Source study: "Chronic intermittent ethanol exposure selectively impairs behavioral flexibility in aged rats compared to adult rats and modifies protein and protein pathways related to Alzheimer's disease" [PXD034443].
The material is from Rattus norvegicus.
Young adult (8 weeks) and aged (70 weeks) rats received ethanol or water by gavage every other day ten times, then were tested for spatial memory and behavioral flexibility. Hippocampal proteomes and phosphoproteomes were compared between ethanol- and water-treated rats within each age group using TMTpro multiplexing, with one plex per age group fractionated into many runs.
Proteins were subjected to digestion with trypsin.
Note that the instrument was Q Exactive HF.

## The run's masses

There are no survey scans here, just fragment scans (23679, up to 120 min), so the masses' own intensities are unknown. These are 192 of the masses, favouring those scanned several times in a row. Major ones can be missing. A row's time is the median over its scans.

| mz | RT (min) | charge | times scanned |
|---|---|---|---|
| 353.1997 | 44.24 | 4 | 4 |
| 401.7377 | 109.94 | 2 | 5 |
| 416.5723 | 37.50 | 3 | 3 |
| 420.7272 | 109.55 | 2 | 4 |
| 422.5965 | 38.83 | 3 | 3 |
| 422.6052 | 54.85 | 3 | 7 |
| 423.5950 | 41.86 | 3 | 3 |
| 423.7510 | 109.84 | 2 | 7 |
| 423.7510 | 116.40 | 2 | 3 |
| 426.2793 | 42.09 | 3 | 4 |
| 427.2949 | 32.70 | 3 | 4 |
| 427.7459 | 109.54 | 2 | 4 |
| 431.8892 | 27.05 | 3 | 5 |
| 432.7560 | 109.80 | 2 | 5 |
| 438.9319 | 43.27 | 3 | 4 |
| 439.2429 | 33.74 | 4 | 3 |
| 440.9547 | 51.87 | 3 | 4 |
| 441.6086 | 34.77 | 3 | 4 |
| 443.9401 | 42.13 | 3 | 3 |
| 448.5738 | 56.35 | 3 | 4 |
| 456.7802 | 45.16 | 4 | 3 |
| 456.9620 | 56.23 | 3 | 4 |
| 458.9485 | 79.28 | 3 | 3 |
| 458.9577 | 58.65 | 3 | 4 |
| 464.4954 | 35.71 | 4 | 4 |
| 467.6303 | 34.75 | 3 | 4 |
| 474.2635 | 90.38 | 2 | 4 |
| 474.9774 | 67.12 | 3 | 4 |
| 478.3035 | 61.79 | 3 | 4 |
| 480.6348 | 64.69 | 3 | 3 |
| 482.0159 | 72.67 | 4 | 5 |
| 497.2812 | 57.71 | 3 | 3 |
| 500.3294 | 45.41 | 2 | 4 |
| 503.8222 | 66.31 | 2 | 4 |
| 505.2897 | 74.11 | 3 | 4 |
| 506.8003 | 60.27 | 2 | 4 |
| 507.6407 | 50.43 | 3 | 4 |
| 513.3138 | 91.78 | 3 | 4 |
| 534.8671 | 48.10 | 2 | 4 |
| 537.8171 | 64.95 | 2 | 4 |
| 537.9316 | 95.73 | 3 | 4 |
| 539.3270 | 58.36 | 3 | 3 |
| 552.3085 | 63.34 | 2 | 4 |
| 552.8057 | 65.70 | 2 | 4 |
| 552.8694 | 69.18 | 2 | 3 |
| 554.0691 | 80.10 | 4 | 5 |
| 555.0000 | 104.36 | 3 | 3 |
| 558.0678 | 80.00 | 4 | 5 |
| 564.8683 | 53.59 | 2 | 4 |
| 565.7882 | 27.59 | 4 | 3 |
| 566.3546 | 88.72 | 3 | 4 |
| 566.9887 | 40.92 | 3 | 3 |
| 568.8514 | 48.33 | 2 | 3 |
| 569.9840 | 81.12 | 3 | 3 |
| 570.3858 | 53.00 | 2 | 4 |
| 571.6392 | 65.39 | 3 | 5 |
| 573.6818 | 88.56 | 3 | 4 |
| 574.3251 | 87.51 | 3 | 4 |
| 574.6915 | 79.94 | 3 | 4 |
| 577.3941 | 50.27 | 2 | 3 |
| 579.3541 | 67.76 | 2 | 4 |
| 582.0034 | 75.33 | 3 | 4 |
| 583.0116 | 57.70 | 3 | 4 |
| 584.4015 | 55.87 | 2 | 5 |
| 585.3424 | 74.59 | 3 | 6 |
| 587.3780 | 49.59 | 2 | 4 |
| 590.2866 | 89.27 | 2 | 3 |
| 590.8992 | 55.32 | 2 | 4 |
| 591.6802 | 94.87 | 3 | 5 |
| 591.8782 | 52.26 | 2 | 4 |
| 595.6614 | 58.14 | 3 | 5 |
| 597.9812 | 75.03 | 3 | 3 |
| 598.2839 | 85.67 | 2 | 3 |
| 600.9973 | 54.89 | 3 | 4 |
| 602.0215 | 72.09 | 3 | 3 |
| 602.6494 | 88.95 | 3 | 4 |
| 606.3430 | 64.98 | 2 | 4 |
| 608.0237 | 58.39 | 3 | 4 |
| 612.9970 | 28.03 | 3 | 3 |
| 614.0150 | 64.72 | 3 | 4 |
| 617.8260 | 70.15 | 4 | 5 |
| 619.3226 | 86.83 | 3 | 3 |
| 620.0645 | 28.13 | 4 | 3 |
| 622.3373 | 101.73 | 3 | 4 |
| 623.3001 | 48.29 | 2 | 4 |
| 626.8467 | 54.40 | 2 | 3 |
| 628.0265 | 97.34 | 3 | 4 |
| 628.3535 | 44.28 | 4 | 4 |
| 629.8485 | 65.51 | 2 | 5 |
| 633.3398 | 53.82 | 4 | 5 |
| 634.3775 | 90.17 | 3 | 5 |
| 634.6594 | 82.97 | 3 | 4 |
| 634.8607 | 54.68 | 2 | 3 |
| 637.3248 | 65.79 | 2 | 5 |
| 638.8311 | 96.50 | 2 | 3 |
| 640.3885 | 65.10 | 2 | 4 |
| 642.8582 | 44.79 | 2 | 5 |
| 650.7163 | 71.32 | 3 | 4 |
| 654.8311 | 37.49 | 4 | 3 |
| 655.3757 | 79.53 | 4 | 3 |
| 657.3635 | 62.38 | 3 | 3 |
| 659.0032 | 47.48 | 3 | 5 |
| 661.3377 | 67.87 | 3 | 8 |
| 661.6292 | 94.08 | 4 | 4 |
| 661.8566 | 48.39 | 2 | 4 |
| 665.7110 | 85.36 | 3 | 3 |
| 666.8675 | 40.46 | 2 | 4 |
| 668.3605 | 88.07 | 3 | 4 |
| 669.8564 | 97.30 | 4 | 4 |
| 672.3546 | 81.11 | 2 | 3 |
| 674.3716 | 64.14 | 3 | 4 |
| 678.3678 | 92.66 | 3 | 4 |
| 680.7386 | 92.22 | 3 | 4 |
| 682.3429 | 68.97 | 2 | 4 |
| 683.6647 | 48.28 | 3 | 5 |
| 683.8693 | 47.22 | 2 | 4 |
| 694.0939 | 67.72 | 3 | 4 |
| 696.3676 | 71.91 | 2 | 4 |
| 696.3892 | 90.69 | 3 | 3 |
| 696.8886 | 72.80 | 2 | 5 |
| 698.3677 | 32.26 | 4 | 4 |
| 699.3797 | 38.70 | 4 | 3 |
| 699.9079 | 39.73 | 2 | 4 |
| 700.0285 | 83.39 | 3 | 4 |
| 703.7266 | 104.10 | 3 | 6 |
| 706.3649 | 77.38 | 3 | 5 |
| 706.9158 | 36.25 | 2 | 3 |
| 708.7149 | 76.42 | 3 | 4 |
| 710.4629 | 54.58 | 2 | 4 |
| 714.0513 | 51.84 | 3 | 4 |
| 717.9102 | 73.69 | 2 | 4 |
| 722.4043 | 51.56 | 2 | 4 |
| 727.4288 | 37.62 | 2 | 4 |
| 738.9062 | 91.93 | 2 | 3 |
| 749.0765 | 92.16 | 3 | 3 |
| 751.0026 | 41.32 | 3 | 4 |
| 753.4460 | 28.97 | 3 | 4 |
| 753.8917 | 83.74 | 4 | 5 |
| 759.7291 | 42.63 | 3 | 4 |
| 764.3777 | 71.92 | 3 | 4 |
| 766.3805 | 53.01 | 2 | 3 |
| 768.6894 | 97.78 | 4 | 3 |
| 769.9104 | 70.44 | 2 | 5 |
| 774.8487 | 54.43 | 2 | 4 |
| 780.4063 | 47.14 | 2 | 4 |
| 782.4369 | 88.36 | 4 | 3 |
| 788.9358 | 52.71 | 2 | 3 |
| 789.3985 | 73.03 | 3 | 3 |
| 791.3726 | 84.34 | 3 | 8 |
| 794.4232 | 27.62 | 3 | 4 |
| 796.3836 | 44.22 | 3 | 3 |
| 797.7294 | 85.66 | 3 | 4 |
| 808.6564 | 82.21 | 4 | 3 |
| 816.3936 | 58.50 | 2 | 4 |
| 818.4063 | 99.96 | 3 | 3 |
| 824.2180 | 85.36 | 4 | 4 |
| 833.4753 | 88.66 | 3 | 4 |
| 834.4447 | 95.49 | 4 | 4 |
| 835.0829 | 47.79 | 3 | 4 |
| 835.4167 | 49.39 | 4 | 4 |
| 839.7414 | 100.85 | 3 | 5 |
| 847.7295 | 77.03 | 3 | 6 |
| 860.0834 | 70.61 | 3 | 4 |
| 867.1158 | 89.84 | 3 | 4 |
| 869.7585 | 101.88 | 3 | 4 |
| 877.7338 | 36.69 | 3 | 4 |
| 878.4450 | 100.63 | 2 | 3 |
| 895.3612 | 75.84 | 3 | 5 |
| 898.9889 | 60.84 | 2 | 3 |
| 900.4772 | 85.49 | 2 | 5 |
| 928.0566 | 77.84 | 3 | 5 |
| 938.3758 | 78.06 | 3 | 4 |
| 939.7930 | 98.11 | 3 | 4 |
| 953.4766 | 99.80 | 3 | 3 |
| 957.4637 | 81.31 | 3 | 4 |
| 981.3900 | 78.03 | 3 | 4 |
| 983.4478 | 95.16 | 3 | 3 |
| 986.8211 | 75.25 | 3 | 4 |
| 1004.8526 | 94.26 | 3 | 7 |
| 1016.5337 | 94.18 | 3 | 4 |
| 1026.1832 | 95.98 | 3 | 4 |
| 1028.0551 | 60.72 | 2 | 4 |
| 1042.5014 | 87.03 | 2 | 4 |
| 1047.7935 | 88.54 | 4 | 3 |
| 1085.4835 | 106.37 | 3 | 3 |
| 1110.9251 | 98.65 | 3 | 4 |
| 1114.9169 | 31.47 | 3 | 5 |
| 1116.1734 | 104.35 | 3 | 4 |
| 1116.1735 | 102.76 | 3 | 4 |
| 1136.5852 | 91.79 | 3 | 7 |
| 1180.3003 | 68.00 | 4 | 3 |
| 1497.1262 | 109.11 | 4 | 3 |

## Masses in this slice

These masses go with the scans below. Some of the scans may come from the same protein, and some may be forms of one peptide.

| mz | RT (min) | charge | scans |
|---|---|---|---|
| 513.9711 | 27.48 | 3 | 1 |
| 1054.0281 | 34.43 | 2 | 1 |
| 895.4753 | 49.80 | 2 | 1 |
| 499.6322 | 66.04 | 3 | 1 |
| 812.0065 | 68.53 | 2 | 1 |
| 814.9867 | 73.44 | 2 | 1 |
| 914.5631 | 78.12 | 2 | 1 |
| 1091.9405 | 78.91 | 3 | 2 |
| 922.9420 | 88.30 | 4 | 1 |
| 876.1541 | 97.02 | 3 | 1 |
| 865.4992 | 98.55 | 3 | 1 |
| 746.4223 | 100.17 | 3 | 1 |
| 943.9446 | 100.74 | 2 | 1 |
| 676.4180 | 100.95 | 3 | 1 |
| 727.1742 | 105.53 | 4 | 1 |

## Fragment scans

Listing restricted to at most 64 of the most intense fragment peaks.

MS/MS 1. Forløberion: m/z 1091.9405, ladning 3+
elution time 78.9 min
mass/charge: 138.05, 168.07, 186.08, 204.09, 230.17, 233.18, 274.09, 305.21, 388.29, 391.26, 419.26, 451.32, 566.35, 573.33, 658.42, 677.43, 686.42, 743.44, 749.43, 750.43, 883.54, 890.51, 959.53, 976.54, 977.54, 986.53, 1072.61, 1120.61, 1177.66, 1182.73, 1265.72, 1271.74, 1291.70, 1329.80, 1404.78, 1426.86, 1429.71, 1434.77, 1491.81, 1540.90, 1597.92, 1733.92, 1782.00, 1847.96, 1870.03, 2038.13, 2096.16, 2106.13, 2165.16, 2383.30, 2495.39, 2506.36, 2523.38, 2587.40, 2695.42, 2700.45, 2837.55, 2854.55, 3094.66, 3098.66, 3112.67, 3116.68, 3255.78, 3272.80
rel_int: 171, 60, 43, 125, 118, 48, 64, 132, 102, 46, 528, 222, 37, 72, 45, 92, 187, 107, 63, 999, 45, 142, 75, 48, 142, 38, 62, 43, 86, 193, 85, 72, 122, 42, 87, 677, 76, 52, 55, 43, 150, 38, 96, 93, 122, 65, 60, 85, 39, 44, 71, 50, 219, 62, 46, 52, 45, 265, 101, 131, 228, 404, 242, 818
Best match: (tmtpro)-NPGLGFSISGGISGQGNPFK(tmtpro)PSDK(tmtpro)
Posterior probability: 0.99
Next best: n/a
Assigned peaks:
mz,ion
750.43,y4
1426.86,y7
419.26,b1
451.32,y1
1182.73,y5
686.42,b4
1597.92,y9
890.51,b6
977.54,b7
305.21,tag ion
1870.03,y12
1291.70,b11
743.44,b5
1847.96,b17
677.43,internal PFK(tmtpro)
1404.78,b12
1177.66,b9
959.53,b7-H2O
573.33,b3
1072.61,b8-H2O
1491.81,b13
2506.36,b20-H2O
976.54,internal PFK(tmtpro)PSD
391.26,a1
2837.55,y23-H2O
658.42,a4
1540.90,y8
1329.80,y6
1733.92,b16
566.35,y2

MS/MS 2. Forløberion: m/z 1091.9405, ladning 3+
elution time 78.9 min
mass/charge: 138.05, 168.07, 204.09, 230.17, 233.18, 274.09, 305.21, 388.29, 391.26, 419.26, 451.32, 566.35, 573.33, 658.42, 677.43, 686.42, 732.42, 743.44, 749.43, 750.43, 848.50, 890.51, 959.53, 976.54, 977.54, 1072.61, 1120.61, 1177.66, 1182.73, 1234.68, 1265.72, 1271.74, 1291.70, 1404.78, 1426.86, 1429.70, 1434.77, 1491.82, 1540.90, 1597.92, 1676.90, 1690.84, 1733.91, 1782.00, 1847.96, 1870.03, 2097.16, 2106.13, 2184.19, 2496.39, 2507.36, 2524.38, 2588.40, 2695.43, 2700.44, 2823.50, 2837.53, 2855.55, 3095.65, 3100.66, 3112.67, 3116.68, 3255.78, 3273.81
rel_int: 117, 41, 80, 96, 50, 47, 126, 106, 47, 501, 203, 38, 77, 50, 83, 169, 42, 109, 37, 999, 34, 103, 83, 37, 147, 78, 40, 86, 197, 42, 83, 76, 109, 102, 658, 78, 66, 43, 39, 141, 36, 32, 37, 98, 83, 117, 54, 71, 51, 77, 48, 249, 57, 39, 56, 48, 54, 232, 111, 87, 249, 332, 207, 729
Same precursor as scan 1 and at about the same time. The peaks in common include that scan's y1, y2, y4, y5, y7, y8, y9 and y12.
Best match: (tmtpro)-NPGLGFSISGGISGQGNPFK(tmtpro)PSDK(tmtpro)
Posterior probability: 0.99
Next best: n/a
Assigned peaks:
mz,ion
750.43,y4
3273.81,prec
1426.86,y7
419.26,b1
2524.38,b20
2855.55,y23
451.32,y1
1182.73,y5
686.42,b4
977.54,b7
1597.92,y9
305.21,tag ion
1870.03,y12
1291.70,b11
743.44,b5
890.51,b6
1404.78,b12
1177.66,b9
677.43,internal PFK(tmtpro)
959.53,b7-H2O
1847.96,b17
1072.61,b8-H2O
2496.39,a20
573.33,b3
2588.40,y20
2097.16,y15
2837.53,y23-H2O
2184.19,y16
658.42,a4
2823.50,b23
2507.36,b20-NH3
391.26,a1
1491.82,b13
1234.68,b10
732.42,y4-H2O
1540.90,y8
566.35,y2
976.54,internal PFK(tmtpro)PSD
1733.91,b16
1676.90,b15

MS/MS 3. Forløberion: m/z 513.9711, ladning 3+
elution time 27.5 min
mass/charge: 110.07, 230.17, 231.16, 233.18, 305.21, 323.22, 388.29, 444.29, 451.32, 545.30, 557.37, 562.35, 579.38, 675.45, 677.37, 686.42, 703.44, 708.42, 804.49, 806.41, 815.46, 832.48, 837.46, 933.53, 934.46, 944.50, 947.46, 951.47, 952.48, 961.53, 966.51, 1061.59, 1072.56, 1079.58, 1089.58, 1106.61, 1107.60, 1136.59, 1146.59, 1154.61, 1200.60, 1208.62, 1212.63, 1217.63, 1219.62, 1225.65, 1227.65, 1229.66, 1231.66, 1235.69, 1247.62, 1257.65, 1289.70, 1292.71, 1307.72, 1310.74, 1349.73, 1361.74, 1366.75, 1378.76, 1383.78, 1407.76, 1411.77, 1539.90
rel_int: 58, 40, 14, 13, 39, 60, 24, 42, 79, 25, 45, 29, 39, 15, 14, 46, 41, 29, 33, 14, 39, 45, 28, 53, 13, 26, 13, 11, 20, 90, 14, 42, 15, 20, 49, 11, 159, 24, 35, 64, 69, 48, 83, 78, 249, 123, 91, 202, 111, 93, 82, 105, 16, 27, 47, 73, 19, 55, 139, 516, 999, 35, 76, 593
Best match: (tmtpro)-RIEEEQK(tmtpro)
Posterior probability: 0.85
Next best: (tmtpro)-RLEEEQK(tmtpro) [0.05]
The I/L forms fit the peaks equally well.
Assigned peaks, taking the likeliest candidate:
mz,ion
1539.90,prec
961.53,b5
451.32,y1
933.53,a5
1089.58,b6
686.42,b3-NH3
557.37,b2-NH3
832.48,b4
1061.59,a6
703.44,b3
815.46,b4-NH3
305.21,tag ion
579.38,y2
804.49,a4
562.35,y2-NH3
708.42,y3
837.46,y4
944.50,b5-NH3
545.30,b6²⁺
1079.58,y6
675.45,a3
1072.56,b6-NH3
231.16,b1²⁺
966.51,y5

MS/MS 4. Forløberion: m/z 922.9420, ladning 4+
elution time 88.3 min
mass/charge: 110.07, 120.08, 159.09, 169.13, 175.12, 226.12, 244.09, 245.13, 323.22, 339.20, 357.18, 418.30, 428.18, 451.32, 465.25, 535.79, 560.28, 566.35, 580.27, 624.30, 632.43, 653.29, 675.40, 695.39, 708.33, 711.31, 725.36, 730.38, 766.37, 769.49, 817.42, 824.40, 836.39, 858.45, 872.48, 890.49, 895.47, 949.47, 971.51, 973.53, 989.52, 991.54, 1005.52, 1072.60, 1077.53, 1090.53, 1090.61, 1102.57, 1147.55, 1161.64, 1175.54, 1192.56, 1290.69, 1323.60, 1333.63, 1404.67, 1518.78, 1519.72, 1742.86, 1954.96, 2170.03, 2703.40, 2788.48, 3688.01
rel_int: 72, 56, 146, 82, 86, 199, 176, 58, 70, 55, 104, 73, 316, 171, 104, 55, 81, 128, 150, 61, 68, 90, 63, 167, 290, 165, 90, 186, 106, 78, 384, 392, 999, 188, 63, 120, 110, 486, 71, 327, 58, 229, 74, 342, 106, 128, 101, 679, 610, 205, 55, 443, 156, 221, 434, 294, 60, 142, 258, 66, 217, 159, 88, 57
Best match: (tmtpro)-C(cam)DQQIQDMPVPQSDPQLAWGC(cam)ISGLQQER
Posterior probability: 0.99
Next best: n/a
Assigned peaks:
mz,ion
836.39,b4
1147.55,y10
949.47,b5
1192.56,b7
1333.63,y11
817.42,y7
428.18,internal PQSD
1404.67,y12
708.33,b3
1742.86,y15
1323.60,b8
2170.03,y19
226.12,internal PQ
730.38,y6
244.09,internal DQ
580.27,b2
159.09,imm W
1519.72,b10
1090.53,y9
1077.53,b6
465.25,b1
357.18,internal IQD
653.29,internal PQSDPQ
175.12,y1
560.28,y4
624.30,internal PVPQSD
1175.54,b7-NH3
339.20,internal PQL

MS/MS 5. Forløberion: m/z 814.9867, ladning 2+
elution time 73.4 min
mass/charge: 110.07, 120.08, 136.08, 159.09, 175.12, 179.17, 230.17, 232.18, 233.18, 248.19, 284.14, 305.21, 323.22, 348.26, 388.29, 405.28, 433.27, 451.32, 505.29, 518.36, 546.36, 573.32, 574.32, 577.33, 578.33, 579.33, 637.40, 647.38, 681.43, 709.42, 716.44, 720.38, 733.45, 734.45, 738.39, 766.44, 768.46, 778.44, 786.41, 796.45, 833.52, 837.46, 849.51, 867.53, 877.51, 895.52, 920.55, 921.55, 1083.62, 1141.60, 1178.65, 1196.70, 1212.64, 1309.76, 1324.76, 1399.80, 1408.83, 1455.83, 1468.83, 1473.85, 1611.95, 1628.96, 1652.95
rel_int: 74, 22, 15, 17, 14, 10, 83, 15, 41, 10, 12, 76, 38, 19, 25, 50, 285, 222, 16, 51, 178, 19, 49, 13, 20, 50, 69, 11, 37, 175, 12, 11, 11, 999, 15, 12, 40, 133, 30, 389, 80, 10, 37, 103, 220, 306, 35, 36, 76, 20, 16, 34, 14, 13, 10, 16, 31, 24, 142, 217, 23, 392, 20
Best match: (tmtpro)-QIYSVPWK(tmtpro)
Posterior probability: 0.99
Next best: n/a
Assigned peaks:
mz,ion
734.45,y3
1628.96,prec
796.45,b4
895.52,b5
433.27,b1
451.32,y1
877.51,b5-H2O
546.36,b2
709.42,b3
778.44,b4-H2O
867.53,a5
833.52,y4
1083.62,y6
305.21,tag ion
637.40,y2
518.36,a2
405.28,a1
768.46,a4
681.43,a3
921.55,y5 M+1
920.55,y5
1196.70,y7
159.09,imm W
1178.65,b7
136.08,imm Y
284.14,internal PW
716.44,y3-H2O

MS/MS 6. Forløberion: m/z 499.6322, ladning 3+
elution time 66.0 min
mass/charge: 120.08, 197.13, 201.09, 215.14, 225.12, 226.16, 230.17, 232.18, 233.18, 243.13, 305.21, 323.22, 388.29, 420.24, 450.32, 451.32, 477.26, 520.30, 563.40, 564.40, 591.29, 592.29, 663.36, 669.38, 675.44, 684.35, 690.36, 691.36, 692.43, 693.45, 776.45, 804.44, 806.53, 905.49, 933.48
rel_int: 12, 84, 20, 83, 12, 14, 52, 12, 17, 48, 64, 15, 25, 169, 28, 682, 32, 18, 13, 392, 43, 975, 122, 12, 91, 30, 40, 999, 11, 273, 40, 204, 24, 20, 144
Best match: (tmtpro)-N(deam)GDVIELK(tmtpro)
Posterior probability: 0.99
Next best: n/a
Assigned peaks:
mz,ion
691.36,b4
592.29,b3
451.32,y1
564.40,y2
693.45,y3
804.44,b5
420.24,b1
933.48,b6
663.36,a4
675.44,y3-H2O
215.14,internal IE-CO
305.21,tag ion
243.13,internal IE
776.45,a5
477.26,b2
806.53,y4
905.49,a6
226.16,y1²⁺
225.12,internal IE-H2O

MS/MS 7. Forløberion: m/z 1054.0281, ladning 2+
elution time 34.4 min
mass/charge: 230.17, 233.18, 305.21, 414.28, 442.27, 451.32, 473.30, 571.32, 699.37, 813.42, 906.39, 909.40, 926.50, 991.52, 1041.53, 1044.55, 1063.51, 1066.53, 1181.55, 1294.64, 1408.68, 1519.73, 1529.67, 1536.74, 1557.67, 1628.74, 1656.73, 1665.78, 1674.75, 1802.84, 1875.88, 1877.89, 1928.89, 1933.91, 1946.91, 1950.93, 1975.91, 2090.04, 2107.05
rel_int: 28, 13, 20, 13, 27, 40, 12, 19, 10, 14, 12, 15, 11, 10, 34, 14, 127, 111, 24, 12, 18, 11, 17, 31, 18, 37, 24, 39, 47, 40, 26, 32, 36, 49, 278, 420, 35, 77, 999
Best match: (tmtpro)-HEQNIDC(cam)GGGYVK(tmtpro) with a sodium ion in place of a proton (+21.982 Da); the site is not settled
Posterior probability: 0.90
Next best: n/a
Assigned peaks:
mz,ion
2107.05,prec
1063.51,b6
451.32,y1
1665.78,y12
1628.74,a12
1536.74,y11
442.27,b1
1656.73,b12
1181.55,y8
305.21,tag ion
571.32,b2
1408.68,y10
1557.67,b11
1529.67,a11
1044.55,y7
813.42,b4
414.28,a1
1294.64,y9
926.50,b5
699.37,b3

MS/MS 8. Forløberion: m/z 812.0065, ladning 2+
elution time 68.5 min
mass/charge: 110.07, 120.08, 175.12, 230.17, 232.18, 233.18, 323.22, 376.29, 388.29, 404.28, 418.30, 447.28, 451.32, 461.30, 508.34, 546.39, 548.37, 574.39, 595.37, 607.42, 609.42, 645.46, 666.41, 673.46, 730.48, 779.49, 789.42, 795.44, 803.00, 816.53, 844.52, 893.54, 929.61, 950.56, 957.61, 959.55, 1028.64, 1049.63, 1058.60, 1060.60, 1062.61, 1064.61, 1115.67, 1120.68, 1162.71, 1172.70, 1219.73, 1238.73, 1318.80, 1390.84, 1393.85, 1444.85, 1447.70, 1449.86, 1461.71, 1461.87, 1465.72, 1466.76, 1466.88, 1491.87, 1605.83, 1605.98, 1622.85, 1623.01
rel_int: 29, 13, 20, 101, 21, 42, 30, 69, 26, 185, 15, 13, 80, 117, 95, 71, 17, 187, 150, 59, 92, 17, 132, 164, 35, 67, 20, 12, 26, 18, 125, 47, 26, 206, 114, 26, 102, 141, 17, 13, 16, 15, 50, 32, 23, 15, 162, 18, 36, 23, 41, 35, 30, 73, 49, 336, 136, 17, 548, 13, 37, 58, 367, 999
Best match: (tmtpro)-VGIVGNLASGK(tmtpro)
Posterior probability: 0.99
Next best: n/a
Assigned peaks:
mz,ion
1623.01,prec
950.56,y7
574.39,b3
404.28,b1
673.46,b4
1219.73,y10
595.37,y3
1049.63,y8
666.41,y4
844.52,b6
461.30,b2
957.61,b7
1028.64,b8
508.34,y2
451.32,y1
546.39,a3
376.29,a1
779.49,y5
1115.67,b9
893.54,y6
730.48,b5
803.00,prec-H2O²⁺
929.61,a7
1162.71,y9
816.53,a6
645.46,a4
1172.70,b10

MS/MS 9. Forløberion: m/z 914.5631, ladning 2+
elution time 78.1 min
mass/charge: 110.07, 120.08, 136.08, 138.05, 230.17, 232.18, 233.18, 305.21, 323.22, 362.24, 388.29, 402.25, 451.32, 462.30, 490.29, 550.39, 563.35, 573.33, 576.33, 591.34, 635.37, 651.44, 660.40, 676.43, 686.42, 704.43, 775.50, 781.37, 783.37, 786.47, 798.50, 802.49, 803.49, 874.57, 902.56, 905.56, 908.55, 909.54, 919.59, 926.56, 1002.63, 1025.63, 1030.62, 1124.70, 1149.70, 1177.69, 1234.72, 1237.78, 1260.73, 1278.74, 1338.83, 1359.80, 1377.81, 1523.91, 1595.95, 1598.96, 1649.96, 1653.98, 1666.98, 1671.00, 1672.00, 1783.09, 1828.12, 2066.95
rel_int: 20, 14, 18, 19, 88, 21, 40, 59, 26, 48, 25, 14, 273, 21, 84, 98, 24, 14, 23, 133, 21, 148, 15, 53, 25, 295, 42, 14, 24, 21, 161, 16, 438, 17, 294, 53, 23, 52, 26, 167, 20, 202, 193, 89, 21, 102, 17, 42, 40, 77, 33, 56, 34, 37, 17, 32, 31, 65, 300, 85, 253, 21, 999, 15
Best match: (tmtpro)-GQTLVVQFTVK(tmtpro)
Posterior probability: 0.99
Next best: n/a
Assigned peaks:
mz,ion
1828.12,prec
803.49,b5
704.43,b4
902.56,b6
451.32,y1
1025.63,y6
1030.62,b7
926.56,y5
798.50,y4
651.44,y3
591.34,b3
1177.69,b8
550.39,y2
1124.70,y7
490.29,b2
1278.74,b9
305.21,tag ion
1359.80,b10-H2O
905.56,prec-H2O²⁺
676.43,a4
909.54,y5-NH3
362.24,b1
775.50,a5
1237.78,y8
1260.73,b9-H2O
1377.81,b10
1338.83,y9
686.42,b4-H2O
563.35,a3
908.55,y5-H2O
462.30,a2
786.47,b5-NH3
1149.70,a8
1002.63,a7
874.57,a6
120.08,imm F
573.33,b3-H2O

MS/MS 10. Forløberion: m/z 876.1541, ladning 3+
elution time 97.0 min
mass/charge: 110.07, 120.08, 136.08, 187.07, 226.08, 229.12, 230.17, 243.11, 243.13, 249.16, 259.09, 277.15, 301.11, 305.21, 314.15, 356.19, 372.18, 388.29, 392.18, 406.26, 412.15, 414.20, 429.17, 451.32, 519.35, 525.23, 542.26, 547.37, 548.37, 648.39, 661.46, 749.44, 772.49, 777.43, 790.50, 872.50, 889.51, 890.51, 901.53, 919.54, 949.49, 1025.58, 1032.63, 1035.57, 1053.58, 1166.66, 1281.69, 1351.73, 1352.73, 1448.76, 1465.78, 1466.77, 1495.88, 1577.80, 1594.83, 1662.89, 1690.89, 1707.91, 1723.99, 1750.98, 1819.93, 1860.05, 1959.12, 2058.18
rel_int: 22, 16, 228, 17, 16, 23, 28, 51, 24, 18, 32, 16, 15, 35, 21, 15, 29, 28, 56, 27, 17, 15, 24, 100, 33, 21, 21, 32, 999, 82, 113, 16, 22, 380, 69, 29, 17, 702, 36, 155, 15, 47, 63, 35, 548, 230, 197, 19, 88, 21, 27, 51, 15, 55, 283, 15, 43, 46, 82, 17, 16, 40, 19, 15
Best match: (tmtpro)-TLEELYLDANQIEELPK(tmtpro)
Posterior probability: 0.99
Next best: n/a
Assigned peaks:
mz,ion
548.37,y2
890.51,b5
1053.58,b6
777.43,b4
1594.83,b11
1166.66,b7
136.08,imm Y
1281.69,b8
919.54,y5
661.46,y3
451.32,y1
1352.73,b9
648.39,b3
790.50,y4
1032.63,y6
392.18,internal YLD
1577.80,b11-NH3
1466.77,b10
243.11,internal NQ
1025.58,a6
1707.91,b12
1690.89,b12-NH3
901.53,y5-H2O
1035.57,b6-H2O
305.21,tag ion
519.35,b2
259.09,internal EE
372.18,internal LEE
872.50,b5-H2O
406.26,b1
243.13,internal LE
429.17,internal DANQ
229.12,internal LD
772.49,y4-H2O
314.15,internal ANQ
1448.76,b10-H2O
249.16,internal LY-CO
187.07,internal DA
749.44,a4
277.15,internal LY
1819.93,b13-NH3
414.20,internal LDAN
301.11,internal DAN
356.19,internal NQI

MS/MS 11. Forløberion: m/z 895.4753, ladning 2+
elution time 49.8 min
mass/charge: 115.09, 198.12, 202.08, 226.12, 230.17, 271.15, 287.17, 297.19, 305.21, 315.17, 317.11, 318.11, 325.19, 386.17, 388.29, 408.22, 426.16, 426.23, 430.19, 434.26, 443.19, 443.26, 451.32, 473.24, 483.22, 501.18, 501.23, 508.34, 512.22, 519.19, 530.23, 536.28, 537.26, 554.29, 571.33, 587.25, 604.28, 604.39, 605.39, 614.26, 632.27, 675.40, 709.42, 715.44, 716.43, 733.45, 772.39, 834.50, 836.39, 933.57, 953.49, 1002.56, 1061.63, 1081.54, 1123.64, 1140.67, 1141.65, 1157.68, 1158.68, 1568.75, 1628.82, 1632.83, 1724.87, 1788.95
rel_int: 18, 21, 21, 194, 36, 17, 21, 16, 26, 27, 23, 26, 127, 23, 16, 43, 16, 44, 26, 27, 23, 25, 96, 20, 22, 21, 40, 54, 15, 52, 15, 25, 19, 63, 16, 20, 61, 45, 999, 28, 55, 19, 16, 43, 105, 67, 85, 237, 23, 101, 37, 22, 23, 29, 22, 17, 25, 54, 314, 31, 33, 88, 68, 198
Best match: MADSGGLPQVTQPGK(tmtpro)
Posterior probability: 0.99
Next best: n/a
Assigned peaks:
mz,ion
605.39,y3
1158.68,y8
834.50,y5
226.12,internal PQ
325.19,internal PQV
716.43,y4-NH3
933.57,y6
451.32,y1
733.45,y4
554.29,internal PQVTQ
604.28,a7
632.27,b7
508.34,y2
519.19,b6
426.23,internal PQVT
715.44,y4-H2O
614.26,b7-H2O
315.17,internal SGGL
305.21,tag ion
318.11,b3
1141.65,y8-NH3
317.11,internal DSGG
1061.63,y7
198.12,internal PQ-CO
202.08,internal SGG
501.18,b6-H2O
1140.67,y8-H2O
571.33,y8-NH3²⁺

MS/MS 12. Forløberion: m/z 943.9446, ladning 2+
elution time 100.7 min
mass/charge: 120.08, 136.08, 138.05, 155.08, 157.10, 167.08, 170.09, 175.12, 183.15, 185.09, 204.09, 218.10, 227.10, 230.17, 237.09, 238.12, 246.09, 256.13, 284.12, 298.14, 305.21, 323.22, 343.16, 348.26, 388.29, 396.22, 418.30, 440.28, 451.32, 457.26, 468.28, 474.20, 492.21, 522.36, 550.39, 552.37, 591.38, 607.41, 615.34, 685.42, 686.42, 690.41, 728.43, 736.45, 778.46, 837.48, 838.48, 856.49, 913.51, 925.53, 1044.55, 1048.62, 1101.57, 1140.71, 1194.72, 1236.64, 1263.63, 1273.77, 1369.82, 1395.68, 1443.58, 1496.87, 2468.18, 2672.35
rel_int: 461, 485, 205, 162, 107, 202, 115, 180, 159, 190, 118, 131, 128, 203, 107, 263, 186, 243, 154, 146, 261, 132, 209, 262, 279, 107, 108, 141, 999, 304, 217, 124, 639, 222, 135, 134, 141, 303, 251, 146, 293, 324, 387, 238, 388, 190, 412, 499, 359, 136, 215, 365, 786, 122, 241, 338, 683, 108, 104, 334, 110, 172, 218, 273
Best match: (tmtpro)-YFLQGMGYMPSASM
Posterior probability: 0.99
Next best: n/a
Assigned peaks:
mz,ion
1101.57,b7
492.21,y5
856.49,b4
136.08,imm Y
120.08,imm F
838.48,b4-H2O
728.43,b3
913.51,b5
1395.68,b9
238.12,internal PSA-H2O
305.21,tag ion
615.34,b2
256.13,internal PSA
468.28,b1
1044.55,b6
343.16,internal PSAS
246.09,internal GMG
440.28,a1
474.20,y5-H2O
237.09,y2

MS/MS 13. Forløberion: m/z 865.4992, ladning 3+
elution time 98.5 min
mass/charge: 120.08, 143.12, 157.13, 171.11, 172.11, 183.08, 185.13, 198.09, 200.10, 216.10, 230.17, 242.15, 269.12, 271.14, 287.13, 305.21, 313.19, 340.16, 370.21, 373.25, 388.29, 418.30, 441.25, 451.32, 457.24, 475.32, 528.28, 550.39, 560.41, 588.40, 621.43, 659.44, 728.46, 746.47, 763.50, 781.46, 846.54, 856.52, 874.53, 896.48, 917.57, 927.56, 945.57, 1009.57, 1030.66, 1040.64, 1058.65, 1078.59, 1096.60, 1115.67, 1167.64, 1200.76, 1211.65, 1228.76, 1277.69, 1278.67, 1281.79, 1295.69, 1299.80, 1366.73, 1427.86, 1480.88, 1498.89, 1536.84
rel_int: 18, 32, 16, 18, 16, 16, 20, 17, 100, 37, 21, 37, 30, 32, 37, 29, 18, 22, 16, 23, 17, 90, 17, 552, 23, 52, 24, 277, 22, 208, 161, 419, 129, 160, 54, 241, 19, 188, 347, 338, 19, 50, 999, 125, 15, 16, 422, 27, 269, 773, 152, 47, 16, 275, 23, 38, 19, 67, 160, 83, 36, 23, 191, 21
Best match: (tmtpro)-IGIASQALGIAQASLDC(cam)AVK(tmtpro)
Posterior probability: 0.99
Next best: n/a
Assigned peaks:
mz,ion
945.57,b7
1115.67,b9
451.32,y1
1058.65,b8
659.44,b4
874.53,b6
896.48,y5
550.39,y2
1228.76,b10
1096.60,y7
781.46,y4
588.40,b3
1498.89,b13
856.52,b6-H2O
621.43,y3
746.47,b5
1299.80,b11
1167.64,y8
728.46,b5-H2O
1009.57,y6
200.10,internal QA
418.30,b1
1366.73,y10
1295.69,y9
475.32,b2
927.56,b7-H2O
1200.76,a10
1278.67,y9-NH3
287.13,internal ASQ
216.10,internal SQ
242.15,internal GIA
1427.86,b12
271.14,internal AQA
143.12,internal GI-CO
269.12,internal ASQ-H2O
305.21,tag ion
1078.59,y7-H2O
1480.88,b13-H2O
1277.69,y9-H2O
560.41,a3
1536.84,y12
185.13,internal IA
1281.79,b11-H2O
917.57,a7
846.54,a6
313.19,internal QAL
171.11,internal GI
198.09,internal SQ-H2O
1040.64,b8-H2O
172.11,internal QA-CO
157.13,internal IA-CO
370.21,internal QALG
1030.66,a8

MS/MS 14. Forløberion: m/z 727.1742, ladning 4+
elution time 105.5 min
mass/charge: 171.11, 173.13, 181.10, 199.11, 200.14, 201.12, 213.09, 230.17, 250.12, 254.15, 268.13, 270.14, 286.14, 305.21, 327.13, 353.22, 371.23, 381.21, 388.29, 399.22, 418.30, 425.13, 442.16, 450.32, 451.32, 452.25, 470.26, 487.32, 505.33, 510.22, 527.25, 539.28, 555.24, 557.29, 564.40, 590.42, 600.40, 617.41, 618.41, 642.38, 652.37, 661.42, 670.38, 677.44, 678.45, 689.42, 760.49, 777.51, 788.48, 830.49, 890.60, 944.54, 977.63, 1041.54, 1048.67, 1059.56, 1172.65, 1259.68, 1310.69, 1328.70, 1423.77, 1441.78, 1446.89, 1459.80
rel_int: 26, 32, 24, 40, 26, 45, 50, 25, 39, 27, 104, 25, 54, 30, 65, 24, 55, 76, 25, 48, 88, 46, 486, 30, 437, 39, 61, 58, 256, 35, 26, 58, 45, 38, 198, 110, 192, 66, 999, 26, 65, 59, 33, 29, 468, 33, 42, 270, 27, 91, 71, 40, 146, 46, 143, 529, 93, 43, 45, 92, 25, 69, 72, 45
Best match: (tmtpro)-LSIPDNDLSSLPTSIASLVNLK(tmtpro)
Posterior probability: 0.99
Next best: n/a
Assigned peaks:
mz,ion
618.41,b3
1059.56,b7
442.16,internal PDND
678.45,y3
451.32,y1
777.51,y4
505.33,b2
564.40,y2
600.40,b3-H2O
977.63,y6
1048.67,y7
590.42,a3
268.13,internal PTS-H2O
1172.65,b8
1328.70,b10-H2O
830.49,b5
418.30,b1
1446.89,y11
890.60,y5
1441.78,b11-H2O
327.13,internal PDN
470.26,internal PTSIA
661.42,y3-NH3
487.32,b2-H2O
371.23,internal ASLV
286.14,internal PTS
213.09,internal PD
399.22,internal SLPT
201.12,internal SI
555.24,internal PDNDL
1459.80,b11
1259.68,b9
760.49,y4-NH3
199.11,internal PT
944.54,b6
557.29,internal PTSIAS
173.13,internal SI-CO
305.21,tag ion
171.11,internal PT-CO
181.10,internal PT-H2O

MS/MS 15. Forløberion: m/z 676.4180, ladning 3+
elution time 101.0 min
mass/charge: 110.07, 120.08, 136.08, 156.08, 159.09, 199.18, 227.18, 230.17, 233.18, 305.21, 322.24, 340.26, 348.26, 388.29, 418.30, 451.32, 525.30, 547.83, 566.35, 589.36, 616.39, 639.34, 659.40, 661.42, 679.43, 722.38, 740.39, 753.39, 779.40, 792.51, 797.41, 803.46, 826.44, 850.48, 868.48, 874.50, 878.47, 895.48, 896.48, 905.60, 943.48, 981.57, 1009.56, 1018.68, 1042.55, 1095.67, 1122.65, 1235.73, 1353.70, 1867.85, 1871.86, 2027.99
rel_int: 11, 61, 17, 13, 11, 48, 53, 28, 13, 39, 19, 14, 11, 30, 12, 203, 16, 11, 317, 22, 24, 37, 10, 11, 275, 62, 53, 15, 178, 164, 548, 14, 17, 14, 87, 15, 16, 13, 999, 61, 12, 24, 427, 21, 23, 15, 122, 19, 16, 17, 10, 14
Best match: (tmtpro)-GYNTGVILLLLDK(tmtpro)
Posterior probability: 0.99
Next best: n/a
Assigned peaks:
mz,ion
896.48,b6
797.41,b5
1009.56,b7
566.35,y2
679.43,y3
451.32,y1
779.40,b5-H2O
792.51,y4
1122.65,b8
868.48,a6
722.38,b4-H2O
905.60,y5
740.39,b4
227.18,internal IL
199.18,internal IL-CO
305.21,tag ion
639.34,b3
981.57,a7
1018.68,y6
1235.73,b9
136.08,imm Y
525.30,b2
878.47,b6-H2O
340.26,internal ILL
661.42,y3-H2O

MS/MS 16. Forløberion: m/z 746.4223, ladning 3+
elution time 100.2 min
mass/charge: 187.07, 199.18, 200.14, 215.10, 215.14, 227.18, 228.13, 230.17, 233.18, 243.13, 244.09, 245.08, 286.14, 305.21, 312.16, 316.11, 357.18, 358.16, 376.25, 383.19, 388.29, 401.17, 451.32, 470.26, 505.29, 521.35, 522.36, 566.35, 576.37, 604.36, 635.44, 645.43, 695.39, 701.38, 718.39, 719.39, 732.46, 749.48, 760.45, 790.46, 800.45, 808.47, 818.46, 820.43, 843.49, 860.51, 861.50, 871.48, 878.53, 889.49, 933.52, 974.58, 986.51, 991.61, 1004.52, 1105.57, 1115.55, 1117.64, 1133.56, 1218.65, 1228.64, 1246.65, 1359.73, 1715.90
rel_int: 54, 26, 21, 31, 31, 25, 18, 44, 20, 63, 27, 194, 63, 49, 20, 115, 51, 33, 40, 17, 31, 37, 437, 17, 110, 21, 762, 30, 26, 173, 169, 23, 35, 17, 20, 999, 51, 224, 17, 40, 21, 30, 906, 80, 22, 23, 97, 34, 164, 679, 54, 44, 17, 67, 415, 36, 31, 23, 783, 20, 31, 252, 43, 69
Best match: (tmtpro)-AEVDVADELLENLAK(tmtpro)
Posterior probability: 0.99
Next best: n/a
Assigned peaks:
mz,ion
719.39,b4
818.46,b5
1133.56,b8
522.36,y2
889.49,b6
451.32,y1
1004.52,b7
1246.65,b9
749.48,y4
245.08,internal DE
604.36,b3
635.44,y3
878.53,y5
316.11,internal ADE
505.29,b2
861.50,y5-NH3
1715.90,b13
991.61,y6
243.13,internal EL
286.14,internal DVA
187.07,internal AD
732.46,y4-NH3
357.18,internal LEN
305.21,tag ion
974.58,y6-NH3
1359.73,b10
790.46,a5
376.25,b1
401.17,internal DVAD
1105.57,a8
871.48,b6-H2O
358.16,internal DEL
1228.64,b9-H2O
1115.55,b8-H2O
215.10,internal VD
215.14,internal EL-CO
244.09,internal EN
199.18,internal LL-CO
576.37,a3
227.18,internal LL
860.51,y5-H2O
200.14,internal NL-CO
800.45,b5-H2O
1218.65,a9
228.13,internal NL
470.26,internal LLEN
701.38,b4-H2O
986.51,b7-H2O

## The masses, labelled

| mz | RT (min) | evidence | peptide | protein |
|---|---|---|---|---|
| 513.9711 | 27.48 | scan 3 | (tmtpro)-RIEEEQK(tmtpro) | Ptpn11 (or a close relative) |
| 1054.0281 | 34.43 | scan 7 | (tmtpro)-HEQNIDC(cam)GGGYVK(tmtpro) with a sodium ion in place of a proton (+21.982 Da); the site is not settled | Calr |
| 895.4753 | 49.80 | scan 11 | MADSGGLPQVTQPGK(tmtpro) | Ndrg4 (or a close relative) |
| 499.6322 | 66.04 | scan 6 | (tmtpro)-N(deam)GDVIELK(tmtpro) | Ptpn11 |
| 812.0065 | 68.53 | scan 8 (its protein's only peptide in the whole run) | (tmtpro)-VGIVGNLASGK(tmtpro) | a variant or close relative of Agap3 (rests on one peptide) |
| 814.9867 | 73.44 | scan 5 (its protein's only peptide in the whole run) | (tmtpro)-QIYSVPWK(tmtpro) | Cst3 (rests on one peptide) |
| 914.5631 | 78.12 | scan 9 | (tmtpro)-GQTLVVQFTVK(tmtpro) | Calr |
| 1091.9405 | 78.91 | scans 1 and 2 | (tmtpro)-NPGLGFSISGGISGQGNPFK(tmtpro)PSDK(tmtpro) | Lrrc7 |
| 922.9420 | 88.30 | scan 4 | (tmtpro)-C(cam)DQQIQDMPVPQSDPQLAWGC(cam)ISGLQQER | Lrrc7 |
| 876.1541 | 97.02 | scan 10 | (tmtpro)-TLEELYLDANQIEELPK(tmtpro) | Lrrc7 |
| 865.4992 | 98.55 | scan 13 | (tmtpro)-IGIASQALGIAQASLDC(cam)AVK(tmtpro) | Acads |
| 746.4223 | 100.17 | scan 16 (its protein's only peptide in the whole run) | (tmtpro)-AEVDVADELLENLAK(tmtpro) | Get4 (rests on one peptide) |
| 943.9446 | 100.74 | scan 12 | (tmtpro)-YFLQGMGYMPSASM | Ndrg4 (or a close relative) |
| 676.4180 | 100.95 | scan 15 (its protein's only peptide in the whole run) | (tmtpro)-GYNTGVILLLLDK(tmtpro) | Large1 (rests on one peptide) |
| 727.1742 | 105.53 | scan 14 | (tmtpro)-LSIPDNDLSSLPTSIASLVNLK(tmtpro) | Lrrc7 |

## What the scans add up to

- Scans 1, 2, 4, 10 and 14: 4 peptides of Leucine-rich repeat-containing protein 7 (Lrrc7, P70587). These scans cover residues 47-63, 74-95, 510-538 and 1407-1430 of its 1490 residues.
- Scans 3 and 6: 2 peptides of Tyrosine-protein phosphatase non-receptor type 11 (Ptpn11, P41499). These scans cover residues 92-99 and 528-534 of its 593 residues. 1 of the peptides could also come from a close relative.
- Scans 7 and 9: 2 peptides of Calreticulin (Calr, P18418). These scans cover residues 88-111 of its 416 residues.
- Scans 11 and 12: 2 peptides of Isoform 4 of Protein NDRG4 (Ndrg4, Q9Z2L9-4). These scans cover residues 260-274 and 281-294 of its 339 residues. Each could also come from a close relative.